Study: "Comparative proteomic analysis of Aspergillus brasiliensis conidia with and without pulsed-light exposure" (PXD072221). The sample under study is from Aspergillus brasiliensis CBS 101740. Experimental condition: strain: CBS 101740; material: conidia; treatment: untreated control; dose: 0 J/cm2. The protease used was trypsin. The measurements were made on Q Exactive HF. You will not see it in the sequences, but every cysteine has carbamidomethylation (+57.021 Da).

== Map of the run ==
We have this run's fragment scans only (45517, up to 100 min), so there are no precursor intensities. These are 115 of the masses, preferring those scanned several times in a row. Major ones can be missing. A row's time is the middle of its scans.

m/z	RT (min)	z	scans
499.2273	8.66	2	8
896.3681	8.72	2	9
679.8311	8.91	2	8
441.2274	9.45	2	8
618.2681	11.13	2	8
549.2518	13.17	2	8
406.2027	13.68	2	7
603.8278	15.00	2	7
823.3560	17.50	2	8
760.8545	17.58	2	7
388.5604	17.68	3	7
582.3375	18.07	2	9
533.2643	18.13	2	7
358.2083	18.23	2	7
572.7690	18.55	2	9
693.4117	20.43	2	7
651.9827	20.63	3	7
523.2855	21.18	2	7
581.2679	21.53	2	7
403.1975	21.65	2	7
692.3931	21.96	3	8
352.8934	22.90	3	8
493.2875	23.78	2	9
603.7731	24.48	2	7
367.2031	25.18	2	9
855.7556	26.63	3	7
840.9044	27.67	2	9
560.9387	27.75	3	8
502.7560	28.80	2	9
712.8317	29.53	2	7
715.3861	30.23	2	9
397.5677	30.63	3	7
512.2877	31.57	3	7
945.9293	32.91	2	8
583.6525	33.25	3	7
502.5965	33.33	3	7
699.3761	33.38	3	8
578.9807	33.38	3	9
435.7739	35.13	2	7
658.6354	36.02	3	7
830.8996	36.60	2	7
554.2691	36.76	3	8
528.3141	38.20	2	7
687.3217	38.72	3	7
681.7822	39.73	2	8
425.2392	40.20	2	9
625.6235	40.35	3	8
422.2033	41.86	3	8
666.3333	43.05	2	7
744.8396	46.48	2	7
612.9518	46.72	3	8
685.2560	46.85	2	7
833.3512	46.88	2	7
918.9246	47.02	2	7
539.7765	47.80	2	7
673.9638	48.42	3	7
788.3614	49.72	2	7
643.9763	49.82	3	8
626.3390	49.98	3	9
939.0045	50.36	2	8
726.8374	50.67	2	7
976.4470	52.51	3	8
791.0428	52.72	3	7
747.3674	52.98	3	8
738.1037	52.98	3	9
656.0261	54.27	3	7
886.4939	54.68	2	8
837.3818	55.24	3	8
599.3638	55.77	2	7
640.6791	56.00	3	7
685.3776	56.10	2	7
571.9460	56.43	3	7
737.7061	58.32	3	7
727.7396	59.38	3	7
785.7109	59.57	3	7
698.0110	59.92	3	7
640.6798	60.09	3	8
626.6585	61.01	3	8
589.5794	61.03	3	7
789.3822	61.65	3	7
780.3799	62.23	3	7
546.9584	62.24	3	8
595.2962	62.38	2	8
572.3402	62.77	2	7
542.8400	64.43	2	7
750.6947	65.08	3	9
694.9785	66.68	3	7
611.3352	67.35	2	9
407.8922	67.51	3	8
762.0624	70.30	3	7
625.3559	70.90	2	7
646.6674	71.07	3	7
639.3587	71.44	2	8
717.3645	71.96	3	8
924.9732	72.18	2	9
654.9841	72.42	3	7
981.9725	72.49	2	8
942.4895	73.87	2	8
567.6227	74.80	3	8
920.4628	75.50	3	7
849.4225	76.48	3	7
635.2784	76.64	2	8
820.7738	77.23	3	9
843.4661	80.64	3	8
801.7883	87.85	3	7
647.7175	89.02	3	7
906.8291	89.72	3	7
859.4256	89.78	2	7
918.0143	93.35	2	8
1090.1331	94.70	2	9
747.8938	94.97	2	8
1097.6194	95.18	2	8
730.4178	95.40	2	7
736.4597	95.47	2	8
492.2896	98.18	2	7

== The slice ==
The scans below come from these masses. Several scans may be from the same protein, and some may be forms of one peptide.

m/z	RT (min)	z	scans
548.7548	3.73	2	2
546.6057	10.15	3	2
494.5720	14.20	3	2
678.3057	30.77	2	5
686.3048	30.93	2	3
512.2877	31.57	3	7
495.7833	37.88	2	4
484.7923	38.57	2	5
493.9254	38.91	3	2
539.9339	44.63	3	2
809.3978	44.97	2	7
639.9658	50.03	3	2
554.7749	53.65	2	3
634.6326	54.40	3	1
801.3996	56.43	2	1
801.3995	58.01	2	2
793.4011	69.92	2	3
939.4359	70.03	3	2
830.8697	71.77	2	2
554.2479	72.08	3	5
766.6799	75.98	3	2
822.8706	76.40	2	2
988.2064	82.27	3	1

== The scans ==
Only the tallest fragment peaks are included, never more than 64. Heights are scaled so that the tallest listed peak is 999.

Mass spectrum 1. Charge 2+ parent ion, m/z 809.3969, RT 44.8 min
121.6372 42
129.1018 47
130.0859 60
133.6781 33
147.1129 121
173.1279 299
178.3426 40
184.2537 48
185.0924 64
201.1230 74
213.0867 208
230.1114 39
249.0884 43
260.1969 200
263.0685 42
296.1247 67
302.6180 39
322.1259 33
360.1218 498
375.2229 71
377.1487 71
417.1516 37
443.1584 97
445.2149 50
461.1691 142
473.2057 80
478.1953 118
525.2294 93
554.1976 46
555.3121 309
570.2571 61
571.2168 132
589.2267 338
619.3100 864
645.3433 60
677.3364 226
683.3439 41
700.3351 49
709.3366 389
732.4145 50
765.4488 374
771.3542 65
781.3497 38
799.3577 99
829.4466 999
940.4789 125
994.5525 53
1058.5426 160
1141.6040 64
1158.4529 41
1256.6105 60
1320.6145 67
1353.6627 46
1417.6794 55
Best hit: SLPDM[+15.9949]TQPLPM[+15.9949]DIK
Probability: 0.99
From: Nephrocystin 3-like N-terminal domain-containing protein (ASPBRDRAFT_162737, A0A1L9U5M6)
Annotation:
ion	m/z
y7	829.4466
y5	619.3100
internal PDM[+15.9949]	360.1218
y12 2+	709.3366
y7-CH4SO	765.4488
internal PDM[+15.9949]TQ	589.2267
y5-CH4SO	555.3121
a2	173.1279
y12-CH4SO 2+	677.3364
internal PD	213.0867
y2	260.1969
internal PDM[+15.9949]T	461.1691
y8-NH3	940.4789
y1	147.1129
internal LPDM[+15.9949]	473.2057
b2	201.1230
y3	375.2229
internal M[+15.9949]TQ	377.1487
y11	1320.6145
internal PD-CO	185.0924
internal PLPM[+15.9949]D	570.2571
y1-NH3	130.0859
y11-CH4SO	1256.6105
y12	1417.6794
y9-CH4SO	994.5525
y12-H2O 2+	700.3351
y1-H2O	129.1018
y12-CH4SO	1353.6627
internal M[+15.9949]T	249.0884
internal DM[+15.9949]	263.0685
internal PLPM[+15.9949]DI	683.3439
internal TQ	230.1114

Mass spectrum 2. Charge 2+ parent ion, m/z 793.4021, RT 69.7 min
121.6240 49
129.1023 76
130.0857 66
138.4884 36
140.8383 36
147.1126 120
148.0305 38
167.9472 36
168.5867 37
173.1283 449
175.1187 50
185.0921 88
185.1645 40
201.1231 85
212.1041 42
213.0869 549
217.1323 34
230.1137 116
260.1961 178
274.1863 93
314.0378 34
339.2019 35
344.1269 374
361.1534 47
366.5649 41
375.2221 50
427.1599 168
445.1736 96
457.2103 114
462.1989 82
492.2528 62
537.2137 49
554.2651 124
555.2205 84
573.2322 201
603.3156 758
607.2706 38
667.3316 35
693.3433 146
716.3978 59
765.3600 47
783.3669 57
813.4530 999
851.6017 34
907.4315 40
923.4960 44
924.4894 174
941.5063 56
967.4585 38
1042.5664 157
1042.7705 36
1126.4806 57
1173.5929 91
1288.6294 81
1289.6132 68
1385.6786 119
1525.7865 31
Against scan 1, this peptide measures about 31.99 Da lighter. The peaks in common include scan 1's b2, y1, y2 and y3. Moved by the same mass, divided by the ion's charge: scan 1's y11 to 1288.6294, y12 to 1385.6786, y12 2+ to 693.3433.
Best hit: SLPDMTQPLPMDIK
Probability: 0.99
From: Nephrocystin 3-like N-terminal domain-containing protein (ASPBRDRAFT_162737, A0A1L9U5M6)
Annotation:
ion	m/z
y7	813.4530
y5	603.3156
internal PD	213.0869
a2	173.1283
internal PDM	344.1269
internal PDMTQ	573.2322
y2	260.1961
y8-NH3	924.4894
y9	1042.5664
y12 2+	693.3433
internal PLPMD	554.2651
y1	147.1126
y12	1385.6786
internal TQ	230.1137
internal LPDM	457.2103
internal PDMT	445.1736
y10	1173.5929
internal PD-CO	185.0921
b2	201.1231
y11	1288.6294
y1-H2O	129.1023
y1-NH3	130.0857
y6	716.3978
y8	941.5063
y3	375.2221
internal MTQ	361.1534
y8-H2O	923.4960
internal TQ-H2O	212.1041
internal QPL	339.2019

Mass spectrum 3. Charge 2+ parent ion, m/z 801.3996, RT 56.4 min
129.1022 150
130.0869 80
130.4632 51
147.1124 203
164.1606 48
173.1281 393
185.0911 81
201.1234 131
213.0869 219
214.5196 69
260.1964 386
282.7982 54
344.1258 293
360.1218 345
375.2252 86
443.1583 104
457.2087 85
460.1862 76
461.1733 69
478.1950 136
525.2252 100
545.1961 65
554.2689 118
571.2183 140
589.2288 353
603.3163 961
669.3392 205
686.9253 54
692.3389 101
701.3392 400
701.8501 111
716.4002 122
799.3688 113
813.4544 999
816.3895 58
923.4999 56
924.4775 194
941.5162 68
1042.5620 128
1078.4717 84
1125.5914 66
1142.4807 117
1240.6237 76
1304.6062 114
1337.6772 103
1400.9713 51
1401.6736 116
Relative to scan 1, the neutral mass is about 15.99 Da lighter. The peaks in common include that scan's b2, y1, y2 and y3. Moved by the same mass, divided by the ion's charge: scan 1's y5 to 603.3163, y7 to 813.4544, y12 to 1401.6736, y12 2+ to 701.3392.
Best hit: SLPDM[+15.9949]TQPLPMDIK
Probability: 0.99
From: Nephrocystin 3-like N-terminal domain-containing protein (ASPBRDRAFT_162737, A0A1L9U5M6)
Annotation:
ion	m/z
y7	813.4544
y5	603.3163
y12 2+	701.3392
a2	173.1281
y2	260.1964
internal PDM[+15.9949]TQ	589.2288
internal PDM[+15.9949]	360.1218
internal PMD	344.1258
internal PD	213.0869
y12-CH4SO 2+	669.3392
y1	147.1124
y8-NH3	924.4775
y1-H2O	129.1022
b2	201.1234
y9	1042.5620
y6	716.4002
y12	1401.6736
y12-CH4SO	1337.6772
y12-H2O 2+	692.3389
y3	375.2252
internal LPMD	457.2087
internal PD-CO	185.0911
y1-NH3	130.0869
y11-CH4SO	1240.6237
y8	941.5162
y10-CH4SO	1125.5914
y8-H2O	923.4999

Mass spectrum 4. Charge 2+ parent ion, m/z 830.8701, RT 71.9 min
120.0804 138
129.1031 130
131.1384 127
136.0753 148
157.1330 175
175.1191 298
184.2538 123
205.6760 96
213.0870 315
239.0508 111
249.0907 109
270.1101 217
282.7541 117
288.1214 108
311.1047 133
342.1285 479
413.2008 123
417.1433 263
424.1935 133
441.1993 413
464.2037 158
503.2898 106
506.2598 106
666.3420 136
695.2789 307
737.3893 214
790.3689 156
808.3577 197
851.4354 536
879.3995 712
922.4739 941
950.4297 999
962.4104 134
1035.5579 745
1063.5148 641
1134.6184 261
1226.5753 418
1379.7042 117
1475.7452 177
Best hit: DATM[+15.9949]YLAALCASSDR
Probability: 0.99
From: Nephrocystin 3-like N-terminal domain-containing protein (ASPBRDRAFT_162737, A0A1L9U5M6)
Annotation:
ion	m/z
y9	950.4297
y8	879.3995
y10	1063.5148
y11	1226.5753
y6	695.2789
y1	175.1191
b4-H2O	417.1433
b3-H2O	270.1101
y7	808.3577
y4	464.2037
Imm-Y	136.0753
internal M[+15.9949]Y	311.1047
internal TM[+15.9949]	249.0907
b3	288.1214

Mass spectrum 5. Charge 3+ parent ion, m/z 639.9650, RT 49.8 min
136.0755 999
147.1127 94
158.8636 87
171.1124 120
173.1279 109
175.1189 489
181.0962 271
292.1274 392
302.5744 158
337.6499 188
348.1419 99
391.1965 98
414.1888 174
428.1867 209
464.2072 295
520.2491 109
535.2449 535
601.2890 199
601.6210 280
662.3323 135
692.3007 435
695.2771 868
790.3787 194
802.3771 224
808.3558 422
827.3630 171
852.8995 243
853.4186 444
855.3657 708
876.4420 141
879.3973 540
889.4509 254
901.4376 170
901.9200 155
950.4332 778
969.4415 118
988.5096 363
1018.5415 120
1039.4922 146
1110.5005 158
Against scan 4, the neutral mass is about 257.15 Da heavier. Recurring here: that scan's y1, y4, y6, y7, y8 and y9.
Best hit: TRDATM[+15.9949]YLAALCASSDR
Probability: 0.99
From: Nephrocystin 3-like N-terminal domain-containing protein (ASPBRDRAFT_162737, A0A1L9U5M6)
Annotation:
ion	m/z
Imm-Y	136.0755
y6	695.2771
y9	950.4332
b7	855.3657
y8	879.3973
y5	535.2449
y1	175.1189
b6	692.3007
y7	808.3558
y4	464.2072
b7 2+	428.1867
b6-H2O 2+	337.6499
b9	1039.4922
b9 2+	520.2491
y6 2+	348.1419

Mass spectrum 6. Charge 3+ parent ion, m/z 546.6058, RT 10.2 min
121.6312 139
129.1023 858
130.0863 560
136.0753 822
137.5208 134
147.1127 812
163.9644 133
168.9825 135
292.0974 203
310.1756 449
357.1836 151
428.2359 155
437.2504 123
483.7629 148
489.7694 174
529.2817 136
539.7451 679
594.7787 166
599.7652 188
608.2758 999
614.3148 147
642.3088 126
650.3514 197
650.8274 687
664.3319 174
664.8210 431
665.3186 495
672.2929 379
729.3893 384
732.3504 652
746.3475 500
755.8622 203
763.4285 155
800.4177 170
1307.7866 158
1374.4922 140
Best hit: RAEAEDSYRHIYK
Probability: 0.99
From: Nephrocystin 3-like N-terminal domain-containing protein (ASPBRDRAFT_162737, A0A1L9U5M6)
Annotation:
ion	m/z
b10 2+	608.2758
y1-H2O	129.1023
Imm-Y	136.0753
y1	147.1127
b9 2+	539.7451
y12-H2O 2+	732.3504
y1-NH3	130.0863
b12 2+	746.3475
b11 2+ isotope	665.3186
y2	310.1756
b11 2+	664.8210
b6	672.2929
b10-NH3 2+	599.7652
b3	357.1836
y7 2+	483.7629

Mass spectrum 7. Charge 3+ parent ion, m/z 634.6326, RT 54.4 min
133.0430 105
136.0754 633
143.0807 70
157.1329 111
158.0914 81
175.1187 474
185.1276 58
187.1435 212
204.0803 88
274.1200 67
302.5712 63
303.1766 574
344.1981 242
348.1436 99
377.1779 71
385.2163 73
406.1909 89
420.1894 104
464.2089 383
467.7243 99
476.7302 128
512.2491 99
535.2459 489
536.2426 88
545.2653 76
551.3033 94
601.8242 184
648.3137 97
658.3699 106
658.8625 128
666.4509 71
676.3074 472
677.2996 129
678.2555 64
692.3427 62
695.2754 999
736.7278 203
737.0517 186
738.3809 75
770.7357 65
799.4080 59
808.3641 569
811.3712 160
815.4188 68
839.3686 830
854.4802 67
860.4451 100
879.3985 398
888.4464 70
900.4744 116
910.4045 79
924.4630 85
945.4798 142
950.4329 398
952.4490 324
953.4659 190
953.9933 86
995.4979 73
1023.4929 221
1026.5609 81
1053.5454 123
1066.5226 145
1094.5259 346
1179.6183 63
Relative to scan 5, this peptide measures about 16.00 Da lighter. The peaks in common include that scan's y1, y4, y5, y6, y6 2+, y7, y8 and y9. Moved by the same mass, divided by the ion's charge: scan 5's b6 to 676.3074, b7 to 839.3686, b7 2+ to 420.1894, b9 to 1023.4929, b9 2+ to 512.2491.
Best hit: TRDATMYLAALCASSDR
Probability: 0.99
From: Nephrocystin 3-like N-terminal domain-containing protein (ASPBRDRAFT_162737, A0A1L9U5M6)
Annotation:
ion	m/z
y6	695.2754
b7	839.3686
Imm-Y	136.0754
y7	808.3641
y5	535.2459
y1	175.1187
b6	676.3074
y9	950.4329
y8	879.3985
y4	464.2089
b10	1094.5259
b8	952.4490
b9	1023.4929
a7	811.3712
b8 2+	476.7302
internal LA-CO	157.1329
Imm-C(cam)	133.0430
b7 2+	420.1894
b8-H2O 2+	467.7243
y6 2+	348.1436
b9 2+	512.2491
a6	648.3137
a8	924.4630
y1-NH3	158.0914
b5	545.2653
a9	995.4979
y3	377.1779
internal AA	143.0807
internal LC	274.1200
y6-NH3	678.2555
internal LA	185.1276

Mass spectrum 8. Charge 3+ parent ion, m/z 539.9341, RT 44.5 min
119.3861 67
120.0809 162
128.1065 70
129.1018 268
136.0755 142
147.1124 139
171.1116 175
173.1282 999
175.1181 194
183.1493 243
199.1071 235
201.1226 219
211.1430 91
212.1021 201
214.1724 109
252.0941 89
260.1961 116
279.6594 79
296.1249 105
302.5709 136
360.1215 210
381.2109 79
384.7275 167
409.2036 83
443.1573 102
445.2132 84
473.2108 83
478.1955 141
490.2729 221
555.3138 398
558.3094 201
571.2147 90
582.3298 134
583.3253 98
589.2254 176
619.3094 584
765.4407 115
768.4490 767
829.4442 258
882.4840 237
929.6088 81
The same neutral mass as scan 1, at another charge and at about the same time. Recurring here: that scan's b2, y1, y2, y5 and y7.
Best hit: SLPDM[+15.9949]TQPLPM[+15.9949]DIK
Probability: 0.90
From: Nephrocystin 3-like N-terminal domain-containing protein (ASPBRDRAFT_162737, A0A1L9U5M6)
Annotation:
ion	m/z
a2	173.1282
y5	619.3094
y5-CH4SO	555.3138
y1-H2O	129.1018
y7	829.4442
b2	201.1226
internal PDM[+15.9949]	360.1215
internal PDM[+15.9949]TQ	589.2254
y1	147.1124
y2	260.1961

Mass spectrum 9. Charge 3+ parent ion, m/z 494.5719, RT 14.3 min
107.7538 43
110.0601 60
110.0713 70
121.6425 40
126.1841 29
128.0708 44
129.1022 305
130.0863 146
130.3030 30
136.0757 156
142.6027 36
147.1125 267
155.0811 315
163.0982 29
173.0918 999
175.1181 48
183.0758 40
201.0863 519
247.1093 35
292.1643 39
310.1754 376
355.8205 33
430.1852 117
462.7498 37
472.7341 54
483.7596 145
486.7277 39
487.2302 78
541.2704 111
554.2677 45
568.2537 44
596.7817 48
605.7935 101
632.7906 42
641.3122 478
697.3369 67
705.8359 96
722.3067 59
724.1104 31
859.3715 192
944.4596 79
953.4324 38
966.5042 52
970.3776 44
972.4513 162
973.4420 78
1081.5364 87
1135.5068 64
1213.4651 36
Relative to scan 6, this peptide measures about 156.10 Da lighter. Recurring here: scan 6's y1, y2 and y7 2+. Moved by the same mass: that scan's b3 to 201.0863 (b2 here).
Best hit: AEAEDSYRHIYK
Probability: 0.99
From: Nephrocystin 3-like N-terminal domain-containing protein (ASPBRDRAFT_162737, A0A1L9U5M6)
Annotation:
ion	m/z
a2	173.0918
b2	201.0863
y10 2+	641.3122
y2	310.1754
y1-H2O	129.1022
y1	147.1125
Imm-Y	136.0757
y1-NH3	130.0863
y7 2+	483.7596
y8 2+	541.2704
y9 2+	605.7935
y11 2+	705.8359
y8	1081.5364
Imm-H	110.0713
y7	966.5042
y9-H2O 2+	596.7817
b2-H2O	183.0758
y2-H2O	292.1643

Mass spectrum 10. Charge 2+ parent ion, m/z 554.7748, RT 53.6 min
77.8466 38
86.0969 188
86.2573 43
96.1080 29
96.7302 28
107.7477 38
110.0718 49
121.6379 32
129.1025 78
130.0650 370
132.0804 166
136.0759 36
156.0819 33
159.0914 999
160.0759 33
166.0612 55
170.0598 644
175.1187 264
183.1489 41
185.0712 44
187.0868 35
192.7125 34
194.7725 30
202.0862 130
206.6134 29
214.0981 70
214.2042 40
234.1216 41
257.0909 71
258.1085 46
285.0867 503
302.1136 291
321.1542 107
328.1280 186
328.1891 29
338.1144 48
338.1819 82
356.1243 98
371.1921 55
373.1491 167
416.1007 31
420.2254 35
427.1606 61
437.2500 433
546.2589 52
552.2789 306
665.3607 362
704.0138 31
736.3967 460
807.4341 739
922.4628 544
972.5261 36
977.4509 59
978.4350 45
Best hit: WDAALDVYR
Probability: 0.99
From: Nephrocystin 3-like N-terminal domain-containing protein (ASPBRDRAFT_162737, A0A1L9U5M6)
Annotation:
ion	m/z
Imm-W	159.0914
y7	807.4341
y8	922.4628
y6	736.3967
y3	437.2500
y5	665.3607
y4	552.2789
b2	302.1136
y1	175.1187
Imm-L/I	86.0969
b3	373.1491
y2-NH3	321.1542
y2	338.1819
internal DAAL	371.1921
parent-NH3 2+	546.2589
internal DAA	258.1085
Imm-Y	136.0759
y3-NH3	420.2254
internal LDV	328.1891

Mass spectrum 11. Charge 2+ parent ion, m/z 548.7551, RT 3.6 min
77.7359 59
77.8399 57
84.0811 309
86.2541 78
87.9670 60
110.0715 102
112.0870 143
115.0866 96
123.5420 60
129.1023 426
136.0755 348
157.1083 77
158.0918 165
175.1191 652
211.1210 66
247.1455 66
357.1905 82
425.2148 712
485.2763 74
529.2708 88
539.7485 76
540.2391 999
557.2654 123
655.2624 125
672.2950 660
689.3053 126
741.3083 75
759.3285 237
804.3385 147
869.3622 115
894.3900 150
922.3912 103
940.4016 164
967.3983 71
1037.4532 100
Best hit: RAEAEDSYR
Probability: 0.99
From: Nephrocystin 3-like N-terminal domain-containing protein (ASPBRDRAFT_162737, A0A1L9U5M6)
Annotation:
ion	m/z
y4	540.2391
y3	425.2148
b6	672.2950
y1	175.1191
Imm-Y	136.0755
b7	759.3285
y1-NH3	158.0918
y8	940.4016
a8	894.3900
Imm-R-NH3	112.0870
b6-NH3	655.2624
b5	557.2654
y7	869.3622
b8	922.3912
a5	529.2708
b3	357.1905
y1-H2O	157.1083
parent-H2O 2+	539.7485
b2-NH3	211.1210

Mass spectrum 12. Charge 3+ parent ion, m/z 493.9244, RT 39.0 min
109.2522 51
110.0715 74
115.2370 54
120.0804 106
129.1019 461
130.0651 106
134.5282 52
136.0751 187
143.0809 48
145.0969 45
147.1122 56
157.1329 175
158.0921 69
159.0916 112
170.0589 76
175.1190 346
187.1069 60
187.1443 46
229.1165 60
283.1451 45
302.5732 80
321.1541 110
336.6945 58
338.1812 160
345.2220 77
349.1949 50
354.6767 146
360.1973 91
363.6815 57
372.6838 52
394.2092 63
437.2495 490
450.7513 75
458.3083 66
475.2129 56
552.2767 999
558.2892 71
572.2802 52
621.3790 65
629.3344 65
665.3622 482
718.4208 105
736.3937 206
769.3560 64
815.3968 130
Compared with scan 10, the neutral mass is about 371.22 Da heavier. Recurring here: scan 10's y1, y2, y3, y4, y5 and y6.
Best hit: DKKWDAALDVYR
Probability: 0.98
From: Nephrocystin 3-like N-terminal domain-containing protein (ASPBRDRAFT_162737, A0A1L9U5M6)
Annotation:
ion	m/z
y4	552.2767
y3	437.2495
y5	665.3622
y1	175.1190
y6	736.3937
Imm-Y	136.0751
y2	338.1812
b7	815.3968
Imm-W	159.0916
y2-NH3	321.1541
y1-NH3	158.0921
internal LD	229.1165
b6-H2O 2+	363.6815
b6 2+	372.6838
internal AA	143.0809

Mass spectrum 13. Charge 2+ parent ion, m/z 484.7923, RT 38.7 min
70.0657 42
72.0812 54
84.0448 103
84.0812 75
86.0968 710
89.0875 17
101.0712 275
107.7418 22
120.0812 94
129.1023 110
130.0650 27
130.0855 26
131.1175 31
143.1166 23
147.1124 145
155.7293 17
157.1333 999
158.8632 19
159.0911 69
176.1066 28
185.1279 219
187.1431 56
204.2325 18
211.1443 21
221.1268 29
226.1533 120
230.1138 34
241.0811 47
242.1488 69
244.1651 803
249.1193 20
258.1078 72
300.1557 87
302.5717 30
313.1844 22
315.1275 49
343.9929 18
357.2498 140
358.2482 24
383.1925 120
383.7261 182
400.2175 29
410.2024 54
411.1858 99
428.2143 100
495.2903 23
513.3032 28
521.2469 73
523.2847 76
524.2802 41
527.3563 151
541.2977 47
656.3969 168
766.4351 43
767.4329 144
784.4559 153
Best hit: ALQEGLLPK
Probability: 0.99
From: Nephrocystin 3-like N-terminal domain-containing protein (ASPBRDRAFT_162737, A0A1L9U5M6)
Annotation:
ion	m/z
a2	157.1333
y2	244.1651
Imm-L/I	86.0968
Imm-Q	101.0712
b2	185.1279
y7-H2O 2+	383.7261
y6	656.3969
y7	784.4559
y5	527.3563
y1	147.1124
y7-NH3	767.4329
y3	357.2498
y2-H2O	226.1533
y1-H2O	129.1023
Imm-E-H2O	84.0448
internal LQEG	428.2143
internal EGL	300.1557
Imm-K-NH3	84.0812
internal QE	258.1078
internal LQ	242.1488
internal QEG	315.1275
Imm-P	70.0657
internal QE-CO	230.1138
y1-NH3	130.0855
b3	313.1844
internal LP	211.1443

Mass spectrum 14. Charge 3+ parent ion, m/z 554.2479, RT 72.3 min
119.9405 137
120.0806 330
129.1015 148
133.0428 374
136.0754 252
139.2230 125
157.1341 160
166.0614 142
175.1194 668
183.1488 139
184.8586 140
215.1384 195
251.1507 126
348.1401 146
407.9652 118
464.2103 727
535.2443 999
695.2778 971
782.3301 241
The same neutral mass as scan 4, at another charge and at about the same time. Shared peaks include scan 4's y1, y4 and y6.
Best hit: DATM[+15.9949]YLAALCASSDR
Probability: 0.90
From: Nephrocystin 3-like N-terminal domain-containing protein (ASPBRDRAFT_162737, A0A1L9U5M6)
Annotation:
ion	m/z
y5	535.2443
y6	695.2778
y4	464.2103
y1	175.1194
Imm-C(cam)	133.0428
Imm-Y	136.0754
b7	782.3301
y6 2+	348.1401

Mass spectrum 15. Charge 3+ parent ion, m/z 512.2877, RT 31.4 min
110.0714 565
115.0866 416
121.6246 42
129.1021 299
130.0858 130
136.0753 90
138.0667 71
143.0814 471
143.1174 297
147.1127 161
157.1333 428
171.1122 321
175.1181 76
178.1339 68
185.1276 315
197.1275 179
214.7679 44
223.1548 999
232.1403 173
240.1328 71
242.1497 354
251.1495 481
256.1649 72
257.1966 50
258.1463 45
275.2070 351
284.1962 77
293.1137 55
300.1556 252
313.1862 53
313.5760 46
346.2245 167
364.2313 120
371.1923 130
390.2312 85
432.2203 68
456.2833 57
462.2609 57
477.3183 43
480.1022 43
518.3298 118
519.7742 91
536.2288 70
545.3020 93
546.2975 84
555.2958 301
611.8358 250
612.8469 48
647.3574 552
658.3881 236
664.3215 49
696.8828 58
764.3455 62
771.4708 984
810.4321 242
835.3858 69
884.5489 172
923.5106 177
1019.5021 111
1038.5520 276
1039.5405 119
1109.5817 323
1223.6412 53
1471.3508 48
Best hit: AAVALADLYEKDKK
Probability: 0.99
From: Nephrocystin 3-like N-terminal domain-containing protein (ASPBRDRAFT_162737, A0A1L9U5M6)
Annotation:
ion	m/z
y11 2+	647.3574
b2	143.0814
a2	115.0866
b3	242.1497
y2	275.2070
y9	1109.5817
y9 2+	555.2958
y1-H2O	129.1021
y8	1038.5520
internal LAD	300.1556
y10 2+	611.8358
y6	810.4321
y7	923.5106
y1	147.1127
internal ALAD	371.1923
y1-NH3	130.0858
y4	518.3298
y8 2+	519.7742
Imm-Y	136.0753
y3	390.2312
y9-H2O 2+	546.2975
internal VAL	284.1962
internal ALA	256.1649
y12 2+	696.8828
y7 2+	462.2609
b4	313.1862
y2-H2O	257.1966

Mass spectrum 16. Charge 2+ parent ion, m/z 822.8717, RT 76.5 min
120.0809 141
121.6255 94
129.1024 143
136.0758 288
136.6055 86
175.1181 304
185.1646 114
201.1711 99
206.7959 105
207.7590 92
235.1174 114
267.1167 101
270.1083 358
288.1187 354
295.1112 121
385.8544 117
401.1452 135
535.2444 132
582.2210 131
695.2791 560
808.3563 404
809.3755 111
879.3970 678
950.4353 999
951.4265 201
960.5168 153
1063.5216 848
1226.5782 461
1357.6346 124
Compared with scan 14, the neutral mass is about 15.99 Da lighter. The peaks in common include scan 14's y1, y5 and y6.
Best hit: DATMYLAALCASSDR
Probability: 0.99
From: Nephrocystin 3-like N-terminal domain-containing protein (ASPBRDRAFT_162737, A0A1L9U5M6)
Annotation:
ion	m/z
y9	950.4353
y10	1063.5216
y8	879.3970
y6	695.2791
y11	1226.5782
y7	808.3563
b3-H2O	270.1083
b3	288.1187
y1	175.1181
Imm-Y	136.0758
b4-H2O	401.1452
y5	535.2444
b5	582.2210
y12	1357.6346
internal MY	295.1112
internal MY-CO	267.1167

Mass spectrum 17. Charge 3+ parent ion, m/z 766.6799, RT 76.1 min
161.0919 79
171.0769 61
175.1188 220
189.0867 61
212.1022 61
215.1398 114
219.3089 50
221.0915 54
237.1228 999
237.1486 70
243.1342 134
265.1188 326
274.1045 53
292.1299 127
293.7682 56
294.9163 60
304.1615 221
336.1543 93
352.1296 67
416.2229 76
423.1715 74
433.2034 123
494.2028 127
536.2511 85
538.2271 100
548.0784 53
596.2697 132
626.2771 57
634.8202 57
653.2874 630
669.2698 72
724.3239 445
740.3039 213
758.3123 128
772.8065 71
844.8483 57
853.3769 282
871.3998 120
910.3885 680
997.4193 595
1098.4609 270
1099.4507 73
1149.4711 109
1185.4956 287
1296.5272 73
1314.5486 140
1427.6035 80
Best hit: TYAGYMAILESTSGEAGYEER
Probability: 0.99
From: Nephrocystin 3-like N-terminal domain-containing protein (ASPBRDRAFT_162737, A0A1L9U5M6)
Annotation:
ion	m/z
a2	237.1228
y8	910.3885
y5	653.2874
y9	997.4193
y6	724.3239
b2	265.1188
y11	1185.4956
y7	853.3769
y10	1098.4609
y2	304.1615
y1	175.1188
b7-H2O	740.3039
y12	1314.5486
internal LE	243.1342
y4	596.2697
b7	758.3123
internal YAG	292.1299
y3	433.2034
b8	871.3998
internal LE-CO	215.1398
b5-H2O	538.2271
b3	336.1543
internal ST-CO	161.0919
internal AGYM	423.1715
y12-H2O	1296.5272
b6-H2O	669.2698
internal GYM	352.1296
internal ST-H2O	171.0769
internal ST	189.0867
internal GY	221.0915
internal SGE	274.1045

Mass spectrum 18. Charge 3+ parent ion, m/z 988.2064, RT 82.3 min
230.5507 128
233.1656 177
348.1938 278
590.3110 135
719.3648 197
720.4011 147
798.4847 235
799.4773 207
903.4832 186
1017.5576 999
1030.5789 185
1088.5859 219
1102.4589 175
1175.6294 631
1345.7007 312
Best hit: ALYLEELALSKQQQGLSAPTTLMWLR at M+2
Probability: 0.90
From: Nephrocystin 3-like N-terminal domain-containing protein (ASPBRDRAFT_162737, A0A1L9U5M6)
Annotation:
ion	m/z
y8	1017.5576
y10	1175.6294
b3	348.1938
y9	1088.5859
b6	719.3648
b8	903.4832
b5	590.3110

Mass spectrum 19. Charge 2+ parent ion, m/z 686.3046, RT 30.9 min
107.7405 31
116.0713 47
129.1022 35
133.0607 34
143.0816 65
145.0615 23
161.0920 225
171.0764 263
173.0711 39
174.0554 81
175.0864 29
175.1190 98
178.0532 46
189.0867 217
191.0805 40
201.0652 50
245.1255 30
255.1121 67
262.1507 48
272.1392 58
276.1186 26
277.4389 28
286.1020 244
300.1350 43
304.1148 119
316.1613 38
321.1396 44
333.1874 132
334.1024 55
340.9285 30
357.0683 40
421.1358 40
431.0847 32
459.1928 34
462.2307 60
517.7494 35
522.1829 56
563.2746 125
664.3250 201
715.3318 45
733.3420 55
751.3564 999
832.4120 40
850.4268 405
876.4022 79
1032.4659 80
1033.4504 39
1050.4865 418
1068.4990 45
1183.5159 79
Best hit: TSDW[+31.9898]VSTTEASR
Probability: 0.90
From: Nephrocystin 3-like N-terminal domain-containing protein (ASPBRDRAFT_162737, A0A1L9U5M6)
Annotation:
ion	m/z
y7	751.3564
y9-H2O	1050.4865
y8	850.4268
b2-H2O	171.0764
b3-H2O	286.1020
a2	161.0920
b2	189.0867
y6	664.3250
y3	333.1874
y5	563.2746
b3	304.1148
y1	175.1190
y10	1183.5159
y4	462.2307
b4	522.1829
internal DW[+31.9898]	334.1024
y7-H2O	733.3420
y2	262.1507
y9	1068.4990
y8-H2O	832.4120
internal SDW[+31.9898]	421.1358
y3-NH3	316.1613
y2-NH3	245.1255
a3	276.1186

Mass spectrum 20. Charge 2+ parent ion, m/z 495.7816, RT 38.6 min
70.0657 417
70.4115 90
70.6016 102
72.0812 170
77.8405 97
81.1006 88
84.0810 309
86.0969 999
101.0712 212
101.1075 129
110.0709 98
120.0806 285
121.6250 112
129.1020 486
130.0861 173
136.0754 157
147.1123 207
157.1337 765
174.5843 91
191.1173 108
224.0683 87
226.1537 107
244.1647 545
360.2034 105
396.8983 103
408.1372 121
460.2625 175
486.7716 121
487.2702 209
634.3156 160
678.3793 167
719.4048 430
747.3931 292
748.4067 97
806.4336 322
Against scan 13, this peptide measures about 21.98 Da heavier. The peaks in common include scan 13's y1 and y2. Shifted by that mass: that scan's y6 to 678.3793, y7 to 806.4336.
Best hit: ALQEGLLPK + a sodium ion in place of a proton (+21.982 Da) (site open)
Probability: 0.90
From: Nephrocystin 3-like N-terminal domain-containing protein (ASPBRDRAFT_162737, A0A1L9U5M6)
Annotation:
ion	m/z
Imm-L/I	86.0969
a2	157.1337
y2	244.1647
y1-H2O	129.1020
a7	719.4048
Imm-P	70.0657
y7	806.4336
Imm-K-NH3	84.0810
b7	747.3931
Imm-Q	101.0712
parent-NH3 2+	487.2702
y1	147.1123
y8 2+	460.2625
y1-NH3	130.0861
y6	678.3793
b6	634.3156
Imm-K	101.1075
parent-H2O 2+	486.7716
y2-H2O	226.1537

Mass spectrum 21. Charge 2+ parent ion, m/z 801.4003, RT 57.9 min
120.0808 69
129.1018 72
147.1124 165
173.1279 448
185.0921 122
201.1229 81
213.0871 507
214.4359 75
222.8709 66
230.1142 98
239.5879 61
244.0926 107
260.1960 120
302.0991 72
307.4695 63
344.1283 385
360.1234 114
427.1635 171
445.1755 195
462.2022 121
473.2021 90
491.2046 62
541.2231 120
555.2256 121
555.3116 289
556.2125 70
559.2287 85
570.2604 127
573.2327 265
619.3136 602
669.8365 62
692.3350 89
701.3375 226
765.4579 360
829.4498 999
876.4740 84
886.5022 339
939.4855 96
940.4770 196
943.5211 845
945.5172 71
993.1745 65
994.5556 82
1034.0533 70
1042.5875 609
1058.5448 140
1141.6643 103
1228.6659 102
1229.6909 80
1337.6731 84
Same precursor as scan 3. A modification may sit on another residue here, which would move the fragments between the two sites. Recurring here: that scan's b2, y1, y2 and y12 2+.
Best hit: SLPDMTQPLPM[+15.9949]DIK
Probability: 0.90
From: Nephrocystin 3-like N-terminal domain-containing protein (ASPBRDRAFT_162737, A0A1L9U5M6)
Annotation:
ion	m/z
y7	829.4498
y5	619.3136
a2	173.1279
internal PDM	344.1283
y5-CH4SO	555.3116
internal PDMTQ	573.2327
y12 2+	701.3375
y8-NH3	940.4770
internal PDMT	445.1755
y1	147.1124
y9	1058.5448
internal PLPM[+15.9949]D	570.2604
y2	260.1960
internal PM[+15.9949]D	360.1234
y8-H2O	939.4855
internal LPM[+15.9949]D	473.2021
y12-H2O 2+	692.3350
y12-CH4SO	1337.6731
y9-CH4SO	994.5556
b2	201.1229
y1-H2O	129.1018
Probable co-eluting peptide: AGDESVVGPTTELLGR, charge 2, m/z 800.91; its peaks: b3 244.0926, y8 886.5022, y9 943.5211, y10 1042.5875

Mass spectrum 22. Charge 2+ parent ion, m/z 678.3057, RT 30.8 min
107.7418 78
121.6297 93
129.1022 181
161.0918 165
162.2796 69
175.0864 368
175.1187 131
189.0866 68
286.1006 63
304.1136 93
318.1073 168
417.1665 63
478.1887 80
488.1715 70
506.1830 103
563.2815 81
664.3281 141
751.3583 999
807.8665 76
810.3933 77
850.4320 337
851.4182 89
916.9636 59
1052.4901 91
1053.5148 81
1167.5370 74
Relative to scan 19, the neutral mass is about 16.00 Da lighter. The peaks in common include scan 19's b2, b3, y1, y5, y6, y7 and y8. Shifted by that mass: that scan's b4 to 506.1830, y9 to 1052.4901, y10 to 1167.5370.
Best hit: TSDW[+15.9949]VSTTEASR
Probability: 0.90
From: Nephrocystin 3-like N-terminal domain-containing protein (ASPBRDRAFT_162737, A0A1L9U5M6)
Annotation:
ion	m/z
y7	751.3583
y8	850.4320
internal DW[+15.9949]	318.1073
a2	161.0918
y6	664.3281
y1	175.1187
b4	506.1830
b3	304.1136
y9	1052.4901
y5	563.2815
y10	1167.5370
b4-H2O	488.1715
b2	189.0866
b3-H2O	286.1006

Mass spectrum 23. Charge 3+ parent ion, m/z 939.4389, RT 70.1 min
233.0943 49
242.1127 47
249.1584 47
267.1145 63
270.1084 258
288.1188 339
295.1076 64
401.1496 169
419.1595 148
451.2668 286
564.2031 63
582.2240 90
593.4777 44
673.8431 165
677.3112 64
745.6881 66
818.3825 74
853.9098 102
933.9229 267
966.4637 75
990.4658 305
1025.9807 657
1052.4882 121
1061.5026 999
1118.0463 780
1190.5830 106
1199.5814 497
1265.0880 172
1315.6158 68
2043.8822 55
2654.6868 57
Best hit: DATMYLAALCASSDRHSSEAIDLYR
Probability: 0.99
From: Nephrocystin 3-like N-terminal domain-containing protein (ASPBRDRAFT_162737, A0A1L9U5M6)
Annotation:
ion	m/z
y19 2+	1061.5026
y20 2+	1118.0463
y18 2+	1025.9807
y21 2+	1199.5814
b3	288.1188
y17 2+	990.4658
y3	451.2668
y16 2+	933.9229
b3-H2O	270.1084
y22 2+	1265.0880
b4-H2O	401.1496
y11 2+	673.8431
b4	419.1595
y19-H2O 2+	1052.4882
y10	1190.5830
y15 2+	853.9098
b5	582.2240
y14 2+	818.3825
y23 2+	1315.6158
internal TM	233.0943

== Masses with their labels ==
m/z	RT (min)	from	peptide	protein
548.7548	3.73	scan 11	RAEAEDSYR	Nephrocystin 3-like N-terminal domain-containing protein (A0A1L9U5M6)
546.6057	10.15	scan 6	RAEAEDSYRHIYK	Nephrocystin 3-like N-terminal domain-containing protein (A0A1L9U5M6)
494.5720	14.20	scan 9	AEAEDSYRHIYK	Nephrocystin 3-like N-terminal domain-containing protein (A0A1L9U5M6)
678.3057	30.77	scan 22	TSDW[+15.9949]VSTTEASR	Nephrocystin 3-like N-terminal domain-containing protein (A0A1L9U5M6)
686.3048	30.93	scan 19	TSDW[+31.9898]VSTTEASR	Nephrocystin 3-like N-terminal domain-containing protein (A0A1L9U5M6)
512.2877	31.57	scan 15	AAVALADLYEKDKK	Nephrocystin 3-like N-terminal domain-containing protein (A0A1L9U5M6)
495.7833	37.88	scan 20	ALQEGLLPK and a sodium ion in place of a proton (+21.982 Da), position not fixed by the fragments	Nephrocystin 3-like N-terminal domain-containing protein (A0A1L9U5M6)
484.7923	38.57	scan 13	ALQEGLLPK	Nephrocystin 3-like N-terminal domain-containing protein (A0A1L9U5M6)
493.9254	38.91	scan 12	DKKWDAALDVYR	Nephrocystin 3-like N-terminal domain-containing protein (A0A1L9U5M6)
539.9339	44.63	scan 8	SLPDM[+15.9949]TQPLPM[+15.9949]DIK	Nephrocystin 3-like N-terminal domain-containing protein (A0A1L9U5M6)
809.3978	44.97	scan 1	SLPDM[+15.9949]TQPLPM[+15.9949]DIK	Nephrocystin 3-like N-terminal domain-containing protein (A0A1L9U5M6)
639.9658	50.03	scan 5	TRDATM[+15.9949]YLAALCASSDR	Nephrocystin 3-like N-terminal domain-containing protein (A0A1L9U5M6)
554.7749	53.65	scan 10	WDAALDVYR	Nephrocystin 3-like N-terminal domain-containing protein (A0A1L9U5M6)
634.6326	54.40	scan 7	TRDATMYLAALCASSDR	Nephrocystin 3-like N-terminal domain-containing protein (A0A1L9U5M6)
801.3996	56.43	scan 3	SLPDM[+15.9949]TQPLPMDIK	Nephrocystin 3-like N-terminal domain-containing protein (A0A1L9U5M6)
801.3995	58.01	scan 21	SLPDMTQPLPM[+15.9949]DIK	Nephrocystin 3-like N-terminal domain-containing protein (A0A1L9U5M6)
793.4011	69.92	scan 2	SLPDMTQPLPMDIK	Nephrocystin 3-like N-terminal domain-containing protein (A0A1L9U5M6)
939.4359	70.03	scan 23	DATMYLAALCASSDRHSSEAIDLYR	Nephrocystin 3-like N-terminal domain-containing protein (A0A1L9U5M6)
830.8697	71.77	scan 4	DATM[+15.9949]YLAALCASSDR	Nephrocystin 3-like N-terminal domain-containing protein (A0A1L9U5M6)
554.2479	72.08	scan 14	DATM[+15.9949]YLAALCASSDR	Nephrocystin 3-like N-terminal domain-containing protein (A0A1L9U5M6)
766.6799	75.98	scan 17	TYAGYMAILESTSGEAGYEER	Nephrocystin 3-like N-terminal domain-containing protein (A0A1L9U5M6)
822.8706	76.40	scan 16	DATMYLAALCASSDR	Nephrocystin 3-like N-terminal domain-containing protein (A0A1L9U5M6)
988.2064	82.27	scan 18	ALYLEELALSKQQQGLSAPTTLMWLR at M+2	Nephrocystin 3-like N-terminal domain-containing protein (A0A1L9U5M6)

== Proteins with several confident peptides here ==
- Scans 1, 2, 3, 4, 5, 6, 7, 8, 9, 10, 11, 12, 13, 14, 15, 16, 17, 18, 19, 20, 21, 22 and 23: 14 peptides of Nephrocystin 3-like N-terminal domain-containing protein (ASPBRDRAFT_162737, A0A1L9U5M6). These scans cover residues 1255-1267, 1282-1304, 1322-1351, 1373-1399, 1404-1429 and 1448-1473 of its 2001 residues.